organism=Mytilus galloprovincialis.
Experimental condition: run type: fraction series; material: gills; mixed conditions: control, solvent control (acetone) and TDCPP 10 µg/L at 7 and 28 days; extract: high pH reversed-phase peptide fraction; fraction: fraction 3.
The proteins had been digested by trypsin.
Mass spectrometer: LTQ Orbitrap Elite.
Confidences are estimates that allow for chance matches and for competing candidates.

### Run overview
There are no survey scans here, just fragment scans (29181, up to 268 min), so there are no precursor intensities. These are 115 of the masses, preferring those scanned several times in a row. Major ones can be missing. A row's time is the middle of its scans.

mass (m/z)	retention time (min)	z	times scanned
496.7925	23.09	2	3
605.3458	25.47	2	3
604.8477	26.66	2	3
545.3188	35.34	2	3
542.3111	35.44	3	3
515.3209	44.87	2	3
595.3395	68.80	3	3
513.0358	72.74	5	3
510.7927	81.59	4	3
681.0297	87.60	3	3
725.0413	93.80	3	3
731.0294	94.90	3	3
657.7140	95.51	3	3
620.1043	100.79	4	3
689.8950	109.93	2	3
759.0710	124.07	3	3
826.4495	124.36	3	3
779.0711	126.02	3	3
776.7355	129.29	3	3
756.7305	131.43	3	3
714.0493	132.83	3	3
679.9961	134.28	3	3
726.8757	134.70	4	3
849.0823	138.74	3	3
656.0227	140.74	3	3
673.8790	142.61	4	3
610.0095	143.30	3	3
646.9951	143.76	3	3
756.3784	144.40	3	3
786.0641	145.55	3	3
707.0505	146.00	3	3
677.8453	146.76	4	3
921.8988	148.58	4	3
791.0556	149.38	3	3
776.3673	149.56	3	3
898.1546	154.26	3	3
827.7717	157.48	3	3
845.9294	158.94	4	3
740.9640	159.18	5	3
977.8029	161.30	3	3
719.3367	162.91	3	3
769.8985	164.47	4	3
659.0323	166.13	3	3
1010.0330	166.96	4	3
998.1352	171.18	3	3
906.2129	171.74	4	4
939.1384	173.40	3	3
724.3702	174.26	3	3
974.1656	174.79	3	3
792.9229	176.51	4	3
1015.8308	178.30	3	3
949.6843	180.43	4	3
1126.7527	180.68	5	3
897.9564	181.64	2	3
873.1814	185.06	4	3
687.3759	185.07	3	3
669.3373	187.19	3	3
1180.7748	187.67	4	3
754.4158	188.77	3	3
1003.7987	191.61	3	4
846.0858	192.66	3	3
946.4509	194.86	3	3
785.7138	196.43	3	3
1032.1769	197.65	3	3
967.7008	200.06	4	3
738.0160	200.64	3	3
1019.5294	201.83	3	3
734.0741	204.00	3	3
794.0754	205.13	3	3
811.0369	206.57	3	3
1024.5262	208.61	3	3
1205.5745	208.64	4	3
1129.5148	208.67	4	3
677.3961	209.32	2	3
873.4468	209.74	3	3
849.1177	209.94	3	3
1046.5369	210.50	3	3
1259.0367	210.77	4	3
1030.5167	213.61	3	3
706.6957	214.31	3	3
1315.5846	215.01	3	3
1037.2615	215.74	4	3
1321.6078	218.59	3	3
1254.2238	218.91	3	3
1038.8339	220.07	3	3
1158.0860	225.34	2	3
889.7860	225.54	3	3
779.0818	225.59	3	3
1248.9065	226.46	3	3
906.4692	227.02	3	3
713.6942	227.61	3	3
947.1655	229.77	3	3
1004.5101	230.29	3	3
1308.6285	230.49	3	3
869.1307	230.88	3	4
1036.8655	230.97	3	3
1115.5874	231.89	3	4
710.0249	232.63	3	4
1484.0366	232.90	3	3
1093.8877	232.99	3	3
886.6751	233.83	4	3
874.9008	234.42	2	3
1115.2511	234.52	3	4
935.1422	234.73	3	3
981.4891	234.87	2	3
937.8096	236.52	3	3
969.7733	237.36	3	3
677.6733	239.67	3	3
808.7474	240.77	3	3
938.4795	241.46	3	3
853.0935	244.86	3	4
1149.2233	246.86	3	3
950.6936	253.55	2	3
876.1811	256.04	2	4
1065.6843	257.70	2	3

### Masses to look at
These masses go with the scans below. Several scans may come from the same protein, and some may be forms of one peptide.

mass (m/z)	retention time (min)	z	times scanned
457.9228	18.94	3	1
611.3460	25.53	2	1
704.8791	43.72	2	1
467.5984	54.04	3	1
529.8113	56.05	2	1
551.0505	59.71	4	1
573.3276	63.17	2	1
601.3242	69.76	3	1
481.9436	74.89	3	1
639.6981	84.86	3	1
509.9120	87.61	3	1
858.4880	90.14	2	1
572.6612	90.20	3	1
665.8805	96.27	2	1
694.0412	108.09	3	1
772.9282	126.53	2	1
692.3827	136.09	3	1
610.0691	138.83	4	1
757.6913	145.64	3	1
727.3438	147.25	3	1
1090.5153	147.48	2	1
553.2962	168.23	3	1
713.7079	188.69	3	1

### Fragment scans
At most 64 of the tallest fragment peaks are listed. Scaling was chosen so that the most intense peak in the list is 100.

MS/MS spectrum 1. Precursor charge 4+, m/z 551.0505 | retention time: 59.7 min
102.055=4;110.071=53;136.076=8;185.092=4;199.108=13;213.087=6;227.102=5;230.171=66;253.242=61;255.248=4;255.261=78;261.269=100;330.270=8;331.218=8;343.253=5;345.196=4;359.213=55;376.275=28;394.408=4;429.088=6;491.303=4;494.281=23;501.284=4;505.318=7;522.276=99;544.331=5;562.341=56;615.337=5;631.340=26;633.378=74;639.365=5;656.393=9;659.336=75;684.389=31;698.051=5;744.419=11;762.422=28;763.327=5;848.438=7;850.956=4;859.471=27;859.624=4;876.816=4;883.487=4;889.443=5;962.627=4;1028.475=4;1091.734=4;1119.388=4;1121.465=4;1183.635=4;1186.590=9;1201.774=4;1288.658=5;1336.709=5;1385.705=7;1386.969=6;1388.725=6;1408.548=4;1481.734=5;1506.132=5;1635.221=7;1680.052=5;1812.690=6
Best candidate: (+229.16)-EYHPDK(+229.16)NPEAGEK(+229.16)
P(correct): 0.99
Matched peaks:
102.055	imm. E
110.071	imm. H
136.076	imm. Y
185.092	int(PD-CO)
199.108	int(PE-CO)
213.087	int(PD)
227.102	int(PE)
230.171	tag ion
331.218	a1
359.213	b1
376.275	y1
494.281	a2
505.318	y2
522.276	b2
544.331	y3-H2O
562.341	y3
631.340	a3
633.378	y4
659.336	b3
684.389	int(PDK(+229.16)N)
762.422	y5
859.471	y6

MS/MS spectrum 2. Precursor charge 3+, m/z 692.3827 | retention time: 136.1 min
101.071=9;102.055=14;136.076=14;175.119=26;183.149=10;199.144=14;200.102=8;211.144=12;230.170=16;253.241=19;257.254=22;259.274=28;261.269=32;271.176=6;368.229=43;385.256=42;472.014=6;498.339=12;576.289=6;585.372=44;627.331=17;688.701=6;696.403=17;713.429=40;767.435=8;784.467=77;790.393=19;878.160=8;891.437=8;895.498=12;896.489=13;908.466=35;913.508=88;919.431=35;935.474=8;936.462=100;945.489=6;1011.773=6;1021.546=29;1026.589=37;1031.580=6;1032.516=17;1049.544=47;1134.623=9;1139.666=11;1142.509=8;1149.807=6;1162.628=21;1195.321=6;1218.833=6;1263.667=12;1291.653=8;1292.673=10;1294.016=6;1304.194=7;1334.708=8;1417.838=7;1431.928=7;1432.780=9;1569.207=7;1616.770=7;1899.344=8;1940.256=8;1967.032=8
Best candidate: (+229.16)-REEYELLEAQSIPLR
P(correct): 0.99
Matched peaks:
101.071	imm. Q
102.055	imm. E
136.076	imm. Y
175.119	y1
183.149	int(IP-CO)
200.102	int(AQ)
211.144	int(IP)
230.170	tag ion
271.176	y2-NH3
368.229	y3-NH3
385.256	y3
498.339	y4
585.372	y5
627.331	b3-NH3
696.403	y6-NH3
713.429	y6
767.435	y7-NH3
784.467	y7
790.393	b4-NH3
895.498	y8-H2O
896.489	y8-NH3
908.466	a5
913.508	y8
919.431	b5-NH3
936.462	b5
1021.546	a6
1026.589	y9
1032.516	b6-NH3
1049.544	b6
1139.666	y10
1162.628	b7

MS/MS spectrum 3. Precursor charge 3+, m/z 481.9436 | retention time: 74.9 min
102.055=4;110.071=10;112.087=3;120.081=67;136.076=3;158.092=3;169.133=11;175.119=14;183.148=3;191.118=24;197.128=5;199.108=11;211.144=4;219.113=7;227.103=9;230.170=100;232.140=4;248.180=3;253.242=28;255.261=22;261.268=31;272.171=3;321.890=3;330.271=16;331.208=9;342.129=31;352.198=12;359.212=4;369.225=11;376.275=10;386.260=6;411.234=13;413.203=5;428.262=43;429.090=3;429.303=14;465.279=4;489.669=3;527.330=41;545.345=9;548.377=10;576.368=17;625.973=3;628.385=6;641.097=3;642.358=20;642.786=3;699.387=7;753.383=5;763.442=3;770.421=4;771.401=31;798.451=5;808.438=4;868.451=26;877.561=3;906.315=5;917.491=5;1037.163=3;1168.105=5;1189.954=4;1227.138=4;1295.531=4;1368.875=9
Best candidate: FAK(+229.16)PEDVPVGR
P(correct): 0.99
Matched peaks:
102.055	imm. E
112.087	imm. R-NH3
120.081	imm. F
158.092	y1-NH3
169.133	int(VP-CO)
175.119	y1
191.118	a2
197.128	int(VP)
199.108	int(PE-CO)
219.113	b2
227.103	int(PE)
230.170	tag ion
232.140	y2
331.208	y3
342.129	int(PED)
411.234	y4-NH3
428.262	y4
429.303	int(AK(+229.16))
527.330	y5
548.377	a3
576.368	b3
642.358	y6
699.387	int(K(+229.16)PED)
753.383	y7-H2O
771.401	y7
868.451	y8
917.491	b6

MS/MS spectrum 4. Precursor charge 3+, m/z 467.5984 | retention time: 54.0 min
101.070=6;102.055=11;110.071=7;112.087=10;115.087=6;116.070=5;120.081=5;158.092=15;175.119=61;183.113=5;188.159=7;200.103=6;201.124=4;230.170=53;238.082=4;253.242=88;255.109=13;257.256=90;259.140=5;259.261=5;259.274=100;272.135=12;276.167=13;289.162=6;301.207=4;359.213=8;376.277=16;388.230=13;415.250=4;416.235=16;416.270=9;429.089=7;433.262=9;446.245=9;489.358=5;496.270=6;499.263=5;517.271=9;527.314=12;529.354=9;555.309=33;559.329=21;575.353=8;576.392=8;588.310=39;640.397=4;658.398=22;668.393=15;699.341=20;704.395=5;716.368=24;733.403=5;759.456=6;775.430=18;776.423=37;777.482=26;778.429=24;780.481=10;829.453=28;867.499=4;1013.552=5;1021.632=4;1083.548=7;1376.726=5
Best candidate: (+229.16)-ADRLQAEVNR
P(correct): 0.99
Matched peaks:
101.070	imm. Q
102.055	imm. E
112.087	imm. R-NH3
158.092	y1-NH3
175.119	y1
230.170	tag ion
259.140	y4^2
272.135	y2-NH3
289.162	y2
301.207	b1
388.230	y3
416.235	b2
499.263	y4-H2O
517.271	y4
555.309	b3-NH3
588.310	y5
668.393	b4-NH3
699.341	y6-NH3
716.368	y6
829.453	y7
1013.552	b7
1083.548	y9-NH3

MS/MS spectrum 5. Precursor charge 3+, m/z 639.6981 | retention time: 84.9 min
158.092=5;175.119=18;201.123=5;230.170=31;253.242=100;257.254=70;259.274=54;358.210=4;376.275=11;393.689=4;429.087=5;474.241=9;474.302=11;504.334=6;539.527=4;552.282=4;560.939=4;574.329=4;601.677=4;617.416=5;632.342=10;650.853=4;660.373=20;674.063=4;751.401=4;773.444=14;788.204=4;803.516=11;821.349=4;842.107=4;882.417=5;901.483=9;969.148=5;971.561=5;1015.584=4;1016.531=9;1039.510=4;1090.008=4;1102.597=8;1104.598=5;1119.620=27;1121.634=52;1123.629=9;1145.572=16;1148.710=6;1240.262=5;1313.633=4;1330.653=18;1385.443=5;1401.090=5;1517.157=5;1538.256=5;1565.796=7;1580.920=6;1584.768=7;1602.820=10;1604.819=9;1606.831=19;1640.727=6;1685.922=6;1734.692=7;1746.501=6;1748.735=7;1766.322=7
Best candidate: (+229.16)-K(+229.16)NAENELGEVTVR
P(correct): 0.99
Matched peaks:
158.092	y1-NH3
175.119	y1
230.170	tag ion
358.210	y3-NH3
474.302	y4
660.373	y6
773.444	y7
1015.584	b5
1016.531	y9
1145.572	y10
1313.633	y12-NH3
1330.653	y12

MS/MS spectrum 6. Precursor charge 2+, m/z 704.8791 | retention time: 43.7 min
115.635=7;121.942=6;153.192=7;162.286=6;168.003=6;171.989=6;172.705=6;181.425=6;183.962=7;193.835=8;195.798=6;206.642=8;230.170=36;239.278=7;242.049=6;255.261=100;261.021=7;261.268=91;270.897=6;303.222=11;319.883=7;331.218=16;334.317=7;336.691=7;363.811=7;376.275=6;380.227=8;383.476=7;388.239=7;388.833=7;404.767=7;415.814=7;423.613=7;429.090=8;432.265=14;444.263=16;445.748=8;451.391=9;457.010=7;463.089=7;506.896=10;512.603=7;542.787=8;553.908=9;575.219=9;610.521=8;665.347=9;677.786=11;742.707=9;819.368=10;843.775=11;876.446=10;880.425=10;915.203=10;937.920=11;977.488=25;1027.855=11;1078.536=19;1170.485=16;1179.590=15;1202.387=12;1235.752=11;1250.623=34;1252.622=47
Best candidate: (+229.16)-TTPTNC(+57.02)EK(+229.16)
P(correct): 0.90
Matched peaks:
230.170	tag ion
303.222	a1
331.218	b1
376.275	y1
432.265	b2
665.347	y3
977.488	y6
1078.536	y7

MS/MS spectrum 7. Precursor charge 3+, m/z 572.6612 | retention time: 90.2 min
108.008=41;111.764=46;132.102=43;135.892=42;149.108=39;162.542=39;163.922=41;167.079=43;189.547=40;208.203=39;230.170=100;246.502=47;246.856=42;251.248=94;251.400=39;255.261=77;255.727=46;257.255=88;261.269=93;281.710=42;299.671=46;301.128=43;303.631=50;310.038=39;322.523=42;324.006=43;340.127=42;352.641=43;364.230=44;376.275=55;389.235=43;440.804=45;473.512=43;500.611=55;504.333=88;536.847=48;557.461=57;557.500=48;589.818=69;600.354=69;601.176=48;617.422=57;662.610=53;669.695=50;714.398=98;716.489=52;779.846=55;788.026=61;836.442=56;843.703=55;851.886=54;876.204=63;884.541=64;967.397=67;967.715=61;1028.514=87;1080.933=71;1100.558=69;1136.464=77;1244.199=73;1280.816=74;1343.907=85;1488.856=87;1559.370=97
Best candidate: (+229.16)-QLENENAALQK(+229.16)
P(correct): 0.90
Matched peaks:
230.170	tag ion
376.275	y1
504.333	y2
600.354	b3
617.422	y3
714.398	b4
1028.514	b7

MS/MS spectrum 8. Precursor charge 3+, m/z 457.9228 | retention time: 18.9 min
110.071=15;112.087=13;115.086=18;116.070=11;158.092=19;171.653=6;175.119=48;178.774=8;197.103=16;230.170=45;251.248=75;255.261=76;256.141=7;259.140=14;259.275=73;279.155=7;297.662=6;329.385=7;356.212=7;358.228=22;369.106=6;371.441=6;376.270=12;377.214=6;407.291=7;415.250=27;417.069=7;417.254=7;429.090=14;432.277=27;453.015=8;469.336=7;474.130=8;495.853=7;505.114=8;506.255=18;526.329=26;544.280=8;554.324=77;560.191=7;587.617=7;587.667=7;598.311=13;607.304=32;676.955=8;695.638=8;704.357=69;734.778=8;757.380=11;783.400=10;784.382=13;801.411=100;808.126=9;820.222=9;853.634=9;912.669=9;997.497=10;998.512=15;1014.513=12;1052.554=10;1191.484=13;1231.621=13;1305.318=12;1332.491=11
Best candidate: (+229.16)-QGRPPTETTR
P(correct): 0.99
Matched peaks:
112.087	imm. R-NH3
158.092	y1-NH3
175.119	y1
230.170	tag ion
259.140	y2-NH3
358.228	b1
377.214	y3
415.250	b2
506.255	y4
554.324	b3-NH3
607.304	y5
704.357	y6
783.400	y7-H2O
784.382	y7-NH3
801.411	y7
997.497	y9-NH3

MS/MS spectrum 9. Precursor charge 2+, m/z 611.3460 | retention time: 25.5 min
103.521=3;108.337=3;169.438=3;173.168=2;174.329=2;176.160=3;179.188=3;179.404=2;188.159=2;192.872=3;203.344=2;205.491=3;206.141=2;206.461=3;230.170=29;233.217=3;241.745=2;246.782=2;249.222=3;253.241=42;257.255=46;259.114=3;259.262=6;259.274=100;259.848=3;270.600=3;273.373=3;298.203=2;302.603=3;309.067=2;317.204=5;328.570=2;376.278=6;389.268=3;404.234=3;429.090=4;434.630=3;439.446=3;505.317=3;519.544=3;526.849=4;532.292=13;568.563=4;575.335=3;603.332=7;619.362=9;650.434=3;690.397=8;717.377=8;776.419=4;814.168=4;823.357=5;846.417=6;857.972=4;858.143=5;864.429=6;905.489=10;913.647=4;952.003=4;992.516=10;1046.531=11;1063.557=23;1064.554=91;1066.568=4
Best candidate: (+229.16)-SSQANEK(+229.16)
P(correct): 0.90
Matched peaks:
230.170	tag ion
317.204	b1
376.278	y1
404.234	b2
505.317	y2
532.292	b3
575.335	a4
603.332	b4
619.362	y3
690.397	y4
717.377	b5
846.417	b6
905.489	y6

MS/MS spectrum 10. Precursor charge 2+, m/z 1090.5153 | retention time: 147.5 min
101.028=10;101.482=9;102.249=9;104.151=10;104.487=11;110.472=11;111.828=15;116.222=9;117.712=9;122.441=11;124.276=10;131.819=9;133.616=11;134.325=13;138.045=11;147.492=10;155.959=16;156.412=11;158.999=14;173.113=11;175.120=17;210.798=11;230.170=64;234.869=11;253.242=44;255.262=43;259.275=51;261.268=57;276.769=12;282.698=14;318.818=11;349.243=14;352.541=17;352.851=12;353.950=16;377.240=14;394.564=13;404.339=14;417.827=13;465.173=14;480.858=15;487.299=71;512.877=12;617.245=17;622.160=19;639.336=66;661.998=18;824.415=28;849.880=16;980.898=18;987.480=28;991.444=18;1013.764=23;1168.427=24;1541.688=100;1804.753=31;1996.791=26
Best candidate: (+229.16)-FFDANYQGNEYDAVAAR
P(correct): 0.90
Matched peaks:
175.120	y1
230.170	tag ion
349.243	a1
377.240	b1
487.299	y5
639.336	b3
824.415	b5
987.480	b6
991.444	y9-NH3

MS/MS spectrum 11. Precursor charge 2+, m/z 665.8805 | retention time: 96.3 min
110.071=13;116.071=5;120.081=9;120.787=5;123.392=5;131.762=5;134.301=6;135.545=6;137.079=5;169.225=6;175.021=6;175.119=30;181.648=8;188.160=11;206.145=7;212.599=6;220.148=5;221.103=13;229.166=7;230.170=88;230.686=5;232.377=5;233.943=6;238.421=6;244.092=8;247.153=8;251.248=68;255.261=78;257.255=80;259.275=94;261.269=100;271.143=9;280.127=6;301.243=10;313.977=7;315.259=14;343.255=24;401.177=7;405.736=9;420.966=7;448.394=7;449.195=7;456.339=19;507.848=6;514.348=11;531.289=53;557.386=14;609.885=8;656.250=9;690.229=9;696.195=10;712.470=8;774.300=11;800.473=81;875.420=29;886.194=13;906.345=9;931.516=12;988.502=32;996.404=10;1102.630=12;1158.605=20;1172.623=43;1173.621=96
Best candidate: (+229.16)-LITQDINER
P(correct): 0.95
Matched peaks:
175.119	y1
230.170	tag ion
315.259	a1
343.255	b1
401.177	y3-NH3
456.339	b2
531.289	y4
557.386	b3
800.473	b5
875.420	y7
988.502	y8

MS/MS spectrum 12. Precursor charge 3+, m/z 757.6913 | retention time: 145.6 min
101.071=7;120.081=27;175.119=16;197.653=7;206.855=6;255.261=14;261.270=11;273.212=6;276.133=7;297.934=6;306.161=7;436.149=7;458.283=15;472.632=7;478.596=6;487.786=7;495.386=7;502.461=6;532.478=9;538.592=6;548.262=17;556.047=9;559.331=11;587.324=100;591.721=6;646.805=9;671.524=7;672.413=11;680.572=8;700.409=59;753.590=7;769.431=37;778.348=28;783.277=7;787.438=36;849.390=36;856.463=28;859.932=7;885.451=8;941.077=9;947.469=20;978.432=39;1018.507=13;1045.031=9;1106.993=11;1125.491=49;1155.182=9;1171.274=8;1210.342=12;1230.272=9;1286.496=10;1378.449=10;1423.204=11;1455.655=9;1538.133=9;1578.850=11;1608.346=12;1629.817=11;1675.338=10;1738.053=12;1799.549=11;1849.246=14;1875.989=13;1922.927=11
Best candidate: (+229.16)-DLELSC(+57.02)AQFEATEQNMR
P(correct): 0.99
Matched peaks:
101.071	imm. Q
120.081	imm. F
175.119	y1
276.133	int(QF)
306.161	y2
458.283	b2
548.262	y4
559.331	a3
587.324	b3
672.413	a4
700.409	b4
769.431	b5-H2O
778.348	y6
787.438	b5
849.390	y7
947.469	b6
978.432	y8
1018.507	b7
1125.491	y9

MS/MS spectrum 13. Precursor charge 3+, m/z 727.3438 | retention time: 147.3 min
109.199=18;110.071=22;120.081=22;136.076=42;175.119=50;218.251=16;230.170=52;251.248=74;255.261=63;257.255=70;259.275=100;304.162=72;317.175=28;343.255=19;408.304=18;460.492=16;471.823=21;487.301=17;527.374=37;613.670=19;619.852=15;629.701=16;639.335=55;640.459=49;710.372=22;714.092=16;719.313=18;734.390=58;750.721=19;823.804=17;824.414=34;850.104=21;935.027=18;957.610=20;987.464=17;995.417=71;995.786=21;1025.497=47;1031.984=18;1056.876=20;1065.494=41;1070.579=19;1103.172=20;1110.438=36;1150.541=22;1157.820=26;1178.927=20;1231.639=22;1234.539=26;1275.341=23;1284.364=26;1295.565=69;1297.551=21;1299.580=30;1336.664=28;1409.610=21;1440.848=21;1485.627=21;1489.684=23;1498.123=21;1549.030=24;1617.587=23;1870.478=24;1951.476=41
Same neutral mass as scan 10, in a different charge state and at about the same time. Recurring here: scan 10's b3, b5, y1 and y5.
Best candidate: (+229.16)-FFDANYQGNEYDAVAAR
P(correct): 0.90
Matched peaks:
120.081	imm. F
136.076	imm. Y
175.119	y1
230.170	tag ion
487.301	y5
639.335	b3
710.372	b4
824.414	b5
1065.494	y10

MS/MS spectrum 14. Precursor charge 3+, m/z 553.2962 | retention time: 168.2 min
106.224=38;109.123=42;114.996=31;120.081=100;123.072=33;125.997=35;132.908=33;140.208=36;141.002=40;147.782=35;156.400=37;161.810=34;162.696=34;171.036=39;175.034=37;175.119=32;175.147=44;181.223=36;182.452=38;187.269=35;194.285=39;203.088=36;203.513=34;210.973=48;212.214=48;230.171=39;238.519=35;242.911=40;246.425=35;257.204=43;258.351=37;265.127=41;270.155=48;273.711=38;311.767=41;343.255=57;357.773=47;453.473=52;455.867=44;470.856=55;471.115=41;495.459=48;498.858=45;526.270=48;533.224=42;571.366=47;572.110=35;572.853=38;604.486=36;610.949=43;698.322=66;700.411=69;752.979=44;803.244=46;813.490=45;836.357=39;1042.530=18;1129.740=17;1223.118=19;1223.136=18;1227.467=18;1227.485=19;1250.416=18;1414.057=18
Best candidate: (+229.16)-LIDELFGDVHDR
P(correct): 0.99
Matched peaks:
120.081	imm. F
175.119	y1
230.171	tag ion
343.255	b1
526.270	y4
571.366	b3
698.322	y6
700.411	b4
813.490	b5

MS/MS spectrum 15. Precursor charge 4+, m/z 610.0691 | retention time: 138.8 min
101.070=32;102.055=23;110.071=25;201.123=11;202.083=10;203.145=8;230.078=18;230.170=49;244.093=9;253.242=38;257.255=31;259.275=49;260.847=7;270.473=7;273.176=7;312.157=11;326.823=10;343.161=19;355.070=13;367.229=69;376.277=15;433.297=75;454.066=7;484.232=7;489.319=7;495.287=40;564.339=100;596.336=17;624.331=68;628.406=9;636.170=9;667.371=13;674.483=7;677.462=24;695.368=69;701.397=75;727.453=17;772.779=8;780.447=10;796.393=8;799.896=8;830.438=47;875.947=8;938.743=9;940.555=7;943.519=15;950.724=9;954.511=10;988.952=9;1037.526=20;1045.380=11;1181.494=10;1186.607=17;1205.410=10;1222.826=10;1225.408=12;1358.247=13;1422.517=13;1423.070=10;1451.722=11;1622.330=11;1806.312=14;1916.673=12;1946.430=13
Best candidate: (+229.16)-HQEALNDLTDQLEHMGK(+229.16)
P(correct): 0.99
Matched peaks:
101.070	imm. Q
102.055	imm. E
110.071	imm. H
202.083	int(ND-CO)
230.078	int(ND)
230.170	tag ion
244.093	int(DQ)
343.161	int(LND)
367.229	b1
376.277	y1
433.297	y2
495.287	b2
564.339	y3
596.336	a3
624.331	b3
667.371	a4
695.368	b4
701.397	y4
830.438	y5
943.519	y6
1037.526	b7
1186.607	y8

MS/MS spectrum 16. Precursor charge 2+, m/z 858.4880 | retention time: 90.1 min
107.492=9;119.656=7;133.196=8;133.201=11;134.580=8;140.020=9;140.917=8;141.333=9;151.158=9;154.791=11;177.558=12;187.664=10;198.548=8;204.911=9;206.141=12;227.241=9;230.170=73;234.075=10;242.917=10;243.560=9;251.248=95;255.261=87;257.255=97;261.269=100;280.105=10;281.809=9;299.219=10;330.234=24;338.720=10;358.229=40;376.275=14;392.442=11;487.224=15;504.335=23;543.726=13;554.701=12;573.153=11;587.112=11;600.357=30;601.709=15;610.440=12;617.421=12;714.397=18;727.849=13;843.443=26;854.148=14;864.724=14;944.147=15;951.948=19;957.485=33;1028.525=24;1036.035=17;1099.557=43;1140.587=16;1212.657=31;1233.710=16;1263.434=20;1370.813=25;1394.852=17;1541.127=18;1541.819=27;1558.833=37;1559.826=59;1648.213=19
The same neutral mass as scan 7, at another charge and at about the same time. Shared peaks include that scan's b3, b4, b7, y1, y2 and y3.
Best candidate: (+229.16)-QLENENAALQK(+229.16)
P(correct): 0.99
Matched peaks:
230.170	tag ion
330.234	a1
358.229	b1
376.275	y1
504.335	y2
600.357	b3
617.421	y3
714.397	b4
843.443	b5
957.485	b6
1028.525	b7
1099.557	b8
1212.657	b9

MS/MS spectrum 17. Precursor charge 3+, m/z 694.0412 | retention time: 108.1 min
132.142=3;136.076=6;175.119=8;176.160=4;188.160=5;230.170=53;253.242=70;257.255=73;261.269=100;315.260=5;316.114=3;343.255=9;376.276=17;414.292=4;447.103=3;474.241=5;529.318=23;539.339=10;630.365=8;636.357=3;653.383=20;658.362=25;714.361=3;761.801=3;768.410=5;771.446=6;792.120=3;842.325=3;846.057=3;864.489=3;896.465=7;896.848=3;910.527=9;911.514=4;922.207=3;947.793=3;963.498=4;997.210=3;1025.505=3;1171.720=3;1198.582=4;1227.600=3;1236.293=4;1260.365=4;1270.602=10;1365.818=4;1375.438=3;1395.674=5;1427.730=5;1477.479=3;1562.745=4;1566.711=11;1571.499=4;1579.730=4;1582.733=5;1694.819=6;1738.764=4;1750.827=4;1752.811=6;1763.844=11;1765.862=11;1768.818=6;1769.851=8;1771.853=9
Best candidate: (+229.16)-LADELRQEQDNYK(+229.16)
P(correct): 0.99
Matched peaks:
136.076	imm. Y
230.170	tag ion
315.260	a1
316.114	int(ADE)
343.255	b1
376.276	y1
414.292	b2
529.318	b3
539.339	y2
630.365	a4
636.357	y3-NH3
653.383	y3
658.362	b4
768.410	y4
771.446	b5
896.465	y5
910.527	b6-NH3
1025.505	y6
1427.730	b10

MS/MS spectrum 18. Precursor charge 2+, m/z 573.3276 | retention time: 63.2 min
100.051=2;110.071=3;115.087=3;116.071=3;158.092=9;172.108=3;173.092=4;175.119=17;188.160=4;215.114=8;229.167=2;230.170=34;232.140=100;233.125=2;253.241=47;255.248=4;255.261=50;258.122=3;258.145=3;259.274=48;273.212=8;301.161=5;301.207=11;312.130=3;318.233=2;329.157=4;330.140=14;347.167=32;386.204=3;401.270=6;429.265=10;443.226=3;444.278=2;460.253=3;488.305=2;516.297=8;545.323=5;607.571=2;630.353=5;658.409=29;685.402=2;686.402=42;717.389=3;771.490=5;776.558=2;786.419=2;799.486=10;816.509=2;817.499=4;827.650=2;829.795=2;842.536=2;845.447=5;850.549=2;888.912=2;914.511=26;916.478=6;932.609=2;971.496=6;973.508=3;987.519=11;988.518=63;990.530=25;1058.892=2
Best candidate: (+229.16)-AQSGLIN(+0.98)GR
P(correct): 0.99
Matched peaks:
158.092	y1-NH3
175.119	y1
215.114	y2-NH3
230.170	tag ion
232.140	y2
258.145	int(SGL)
273.212	a1
301.207	b1
329.157	y3-H2O
330.140	y3-NH3
347.167	y3
386.204	int(QSGL)
401.270	a2
429.265	b2
443.226	y4-NH3
460.253	y4
488.305	a3
516.297	b3
630.353	y6
658.409	a5
686.402	b5
717.389	y7
771.490	a6
799.486	b6
845.447	y8
914.511	b7

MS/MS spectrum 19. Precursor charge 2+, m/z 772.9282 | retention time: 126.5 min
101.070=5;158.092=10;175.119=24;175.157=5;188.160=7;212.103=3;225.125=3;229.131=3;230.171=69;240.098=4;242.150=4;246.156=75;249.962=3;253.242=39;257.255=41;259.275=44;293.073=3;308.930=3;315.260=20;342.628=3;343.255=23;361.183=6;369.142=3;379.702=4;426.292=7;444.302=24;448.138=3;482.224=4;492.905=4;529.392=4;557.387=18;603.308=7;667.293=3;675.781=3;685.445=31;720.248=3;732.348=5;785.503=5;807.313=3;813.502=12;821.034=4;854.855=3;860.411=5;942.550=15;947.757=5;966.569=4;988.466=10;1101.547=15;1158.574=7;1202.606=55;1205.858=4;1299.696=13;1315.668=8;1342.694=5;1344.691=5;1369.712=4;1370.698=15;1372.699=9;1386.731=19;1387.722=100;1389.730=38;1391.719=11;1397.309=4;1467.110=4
Best candidate: (+229.16)-ITIQQELEDAR
P(correct): 0.99
Matched peaks:
101.070	imm. Q
158.092	y1-NH3
175.119	y1
229.131	y2-NH3
230.171	tag ion
242.150	int(IQ)
246.156	y2
315.260	a1
343.255	b1
361.183	y3
426.292	b2-H2O
444.302	b2
529.392	a3
557.387	b3
603.308	y5
685.445	b4
732.348	y6
785.503	a5
813.502	b5
860.411	y7
942.550	b6
988.466	y8
1101.547	y9
1202.606	y10
1299.696	b9

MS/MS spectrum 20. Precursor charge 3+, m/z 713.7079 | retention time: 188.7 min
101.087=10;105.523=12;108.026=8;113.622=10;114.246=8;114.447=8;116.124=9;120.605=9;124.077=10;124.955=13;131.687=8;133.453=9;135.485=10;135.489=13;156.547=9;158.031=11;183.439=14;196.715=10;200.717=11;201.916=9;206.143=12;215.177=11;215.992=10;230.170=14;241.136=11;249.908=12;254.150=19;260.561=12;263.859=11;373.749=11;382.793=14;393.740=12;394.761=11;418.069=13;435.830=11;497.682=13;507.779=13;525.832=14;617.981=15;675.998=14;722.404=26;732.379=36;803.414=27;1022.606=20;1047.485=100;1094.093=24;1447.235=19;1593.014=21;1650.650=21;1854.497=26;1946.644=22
Best candidate: (+229.16)-MIEEAEDVASITMNK(+229.16)
P(correct): 0.75
Matched peaks:
230.170	tag ion
722.404	y4
732.379	b4
803.414	b5
1047.485	b7

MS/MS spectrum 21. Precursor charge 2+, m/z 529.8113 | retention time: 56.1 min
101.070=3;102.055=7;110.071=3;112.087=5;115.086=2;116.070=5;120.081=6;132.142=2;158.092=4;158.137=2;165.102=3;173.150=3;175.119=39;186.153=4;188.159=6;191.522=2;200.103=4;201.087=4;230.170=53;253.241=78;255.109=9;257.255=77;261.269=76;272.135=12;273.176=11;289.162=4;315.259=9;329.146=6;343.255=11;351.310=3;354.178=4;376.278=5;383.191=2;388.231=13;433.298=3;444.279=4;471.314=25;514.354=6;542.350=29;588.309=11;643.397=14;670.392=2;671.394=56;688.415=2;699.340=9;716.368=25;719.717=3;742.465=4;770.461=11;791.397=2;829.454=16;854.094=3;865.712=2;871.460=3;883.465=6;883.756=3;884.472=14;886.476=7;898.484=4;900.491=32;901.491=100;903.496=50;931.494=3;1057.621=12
Relative to scan 4, this peptide measures about 342.17 Da lighter. The peaks in common include that scan's y1, y2, y3, y5 and y6. Shifted by that mass: that scan's b7 to 671.394 (b4 here).
Best candidate: (+229.16)-LQAEVNR
P(correct): 0.98
Matched peaks:
101.070	imm. Q
102.055	imm. E
112.087	imm. R-NH3
158.092	y1-NH3
175.119	y1
230.170	tag ion
272.135	y2-NH3
289.162	y2
315.259	a1
329.146	int(QAE)
343.255	b1
388.231	y3
471.314	b2
514.354	a3
542.350	b3
588.309	y5
643.397	a4
671.394	b4
699.340	y6-NH3
716.368	y6
742.465	a5
770.461	b5

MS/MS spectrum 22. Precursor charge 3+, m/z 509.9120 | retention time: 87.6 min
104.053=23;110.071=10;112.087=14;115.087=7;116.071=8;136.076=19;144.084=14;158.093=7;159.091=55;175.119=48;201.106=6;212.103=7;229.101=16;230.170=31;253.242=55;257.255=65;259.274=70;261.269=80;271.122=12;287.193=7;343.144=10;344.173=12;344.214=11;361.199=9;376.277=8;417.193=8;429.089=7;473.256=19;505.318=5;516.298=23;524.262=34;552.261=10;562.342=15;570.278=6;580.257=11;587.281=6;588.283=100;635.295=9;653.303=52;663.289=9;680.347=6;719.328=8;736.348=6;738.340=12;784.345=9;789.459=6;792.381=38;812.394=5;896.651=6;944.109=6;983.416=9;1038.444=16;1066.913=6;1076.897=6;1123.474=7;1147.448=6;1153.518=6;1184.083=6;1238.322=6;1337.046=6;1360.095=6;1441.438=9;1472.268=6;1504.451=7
Best candidate: (+229.16)-GGEDMREYWR
P(correct): 0.99
Matched peaks:
104.053	imm. M
112.087	imm. R-NH3
136.076	imm. Y
158.093	y1-NH3
159.091	imm. W
175.119	y1
230.170	tag ion
287.193	b1
344.173	y2-NH3
344.214	b2
361.199	y2
417.193	int(MRE)
473.256	b3
524.262	y3
570.278	b4-H2O
580.257	int(MREY)
588.283	b4
635.295	y4-H2O
653.303	y4
719.328	b5
792.381	y5-NH3
1038.444	y7-NH3

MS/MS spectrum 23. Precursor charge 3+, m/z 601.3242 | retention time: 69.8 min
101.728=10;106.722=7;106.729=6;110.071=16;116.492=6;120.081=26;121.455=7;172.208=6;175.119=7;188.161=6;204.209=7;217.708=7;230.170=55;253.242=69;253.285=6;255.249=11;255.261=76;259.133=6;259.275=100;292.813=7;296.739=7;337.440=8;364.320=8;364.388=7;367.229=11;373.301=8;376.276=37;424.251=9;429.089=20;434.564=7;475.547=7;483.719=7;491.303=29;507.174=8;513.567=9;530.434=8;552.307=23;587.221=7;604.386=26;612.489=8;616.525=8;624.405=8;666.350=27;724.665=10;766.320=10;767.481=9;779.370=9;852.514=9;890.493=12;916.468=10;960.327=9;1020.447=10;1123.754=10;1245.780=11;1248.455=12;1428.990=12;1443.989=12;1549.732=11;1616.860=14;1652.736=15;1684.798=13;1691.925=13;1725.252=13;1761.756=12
Best candidate: (+229.16)-HGQNFQEQLDK(+229.16)
P(correct): 0.90
Matched peaks:
110.071	imm. H
120.081	imm. F
230.170	tag ion
367.229	b1
376.276	y1
424.251	b2
491.303	y2
552.307	b3
604.386	y3
666.350	b4

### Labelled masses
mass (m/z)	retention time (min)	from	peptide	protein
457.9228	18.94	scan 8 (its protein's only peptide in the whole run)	(+229.16)-QGRPPTETTR	Uncharacterized protein (A0A8B6E081) (rests on one peptide)
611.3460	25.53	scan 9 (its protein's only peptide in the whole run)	(+229.16)-SSQANEK(+229.16)	Galectin (A0A8B6BXH8) (rests on one peptide)
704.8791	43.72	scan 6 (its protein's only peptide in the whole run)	(+229.16)-TTPTNC(+57.02)EK(+229.16)	Tyrosine-protein kinase ephrin type A/B receptor-like domain-containing protein (A0A8B6FCM7) (rests on one peptide)
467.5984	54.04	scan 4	(+229.16)-ADRLQAEVNR	Paramyosin (O96064)
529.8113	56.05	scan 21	(+229.16)-LQAEVNR	Paramyosin (O96064)
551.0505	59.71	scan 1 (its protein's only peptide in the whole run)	(+229.16)-EYHPDK(+229.16)NPEAGEK(+229.16)	DnaJ homolog subfamily A member 2 (A0A8B6CJG7) (rests on one peptide)
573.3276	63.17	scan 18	(+229.16)-AQSGLIN(+0.98)GR	Uncharacterized protein (A0A8B6ENM9)
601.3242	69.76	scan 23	(+229.16)-HGQNFQEQLDK(+229.16)	Dystonin (A0A8B6H9N8)
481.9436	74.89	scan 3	FAK(+229.16)PEDVPVGR	NADP-dependent oxidoreductase domain-containing protein (A0A8B6GIM7)
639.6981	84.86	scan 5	(+229.16)-K(+229.16)NAENELGEVTVR	Paramyosin (O96064)
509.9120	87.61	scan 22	(+229.16)-GGEDMREYWR	Uncharacterized protein (A0A8B6CUP8)
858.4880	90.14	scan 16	(+229.16)-QLENENAALQK(+229.16)	Paramyosin (O96064)
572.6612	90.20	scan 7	(+229.16)-QLENENAALQK(+229.16)	Paramyosin (O96064)
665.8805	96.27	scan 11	(+229.16)-LITQDINER	Dystonin (A0A8B6H9N8)
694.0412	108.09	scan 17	(+229.16)-LADELRQEQDNYK(+229.16)	Paramyosin (O96064)
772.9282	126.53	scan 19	(+229.16)-ITIQQELEDAR	Paramyosin (O96064)
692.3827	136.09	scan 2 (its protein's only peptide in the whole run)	(+229.16)-REEYELLEAQSIPLR	Adenylate kinase (A0A8B6CT20) (rests on one peptide)
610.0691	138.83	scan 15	(+229.16)-HQEALNDLTDQLEHMGK(+229.16)	Paramyosin (O96064)
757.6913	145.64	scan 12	(+229.16)-DLELSC(+57.02)AQFEATEQNMR	Paramyosin (O96064)
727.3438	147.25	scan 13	(+229.16)-FFDANYQGNEYDAVAAR	Microtubule-associated protein RP/EB family member 1 (A0A8B6D1I6)
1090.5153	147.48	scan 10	(+229.16)-FFDANYQGNEYDAVAAR	Microtubule-associated protein RP/EB family member 1 (A0A8B6D1I6)
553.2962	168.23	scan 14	(+229.16)-LIDELFGDVHDR	Myosin VII (A0A8B6H951)
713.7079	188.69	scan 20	(+229.16)-MIEEAEDVASITMNK(+229.16) (uncertain)	Paramyosin (O96064), if the peptide is right

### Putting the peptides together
- Scans 4, 5, 7, 12, 15, 16, 17, 19 and 21: 8 peptides of Paramyosin (O96064). These scans cover residues 102-118, 121-137, 373-383, 605-615, 626-638 and 681-703 of its 864 residues. Scan 20 may belong here too.
- Scans 11 and 23: 2 peptides of Dystonin (MGAL_10B005240, A0A8B6H9N8). These scans cover residues 2805-2813 and 2871-2881 of its 5335 residues.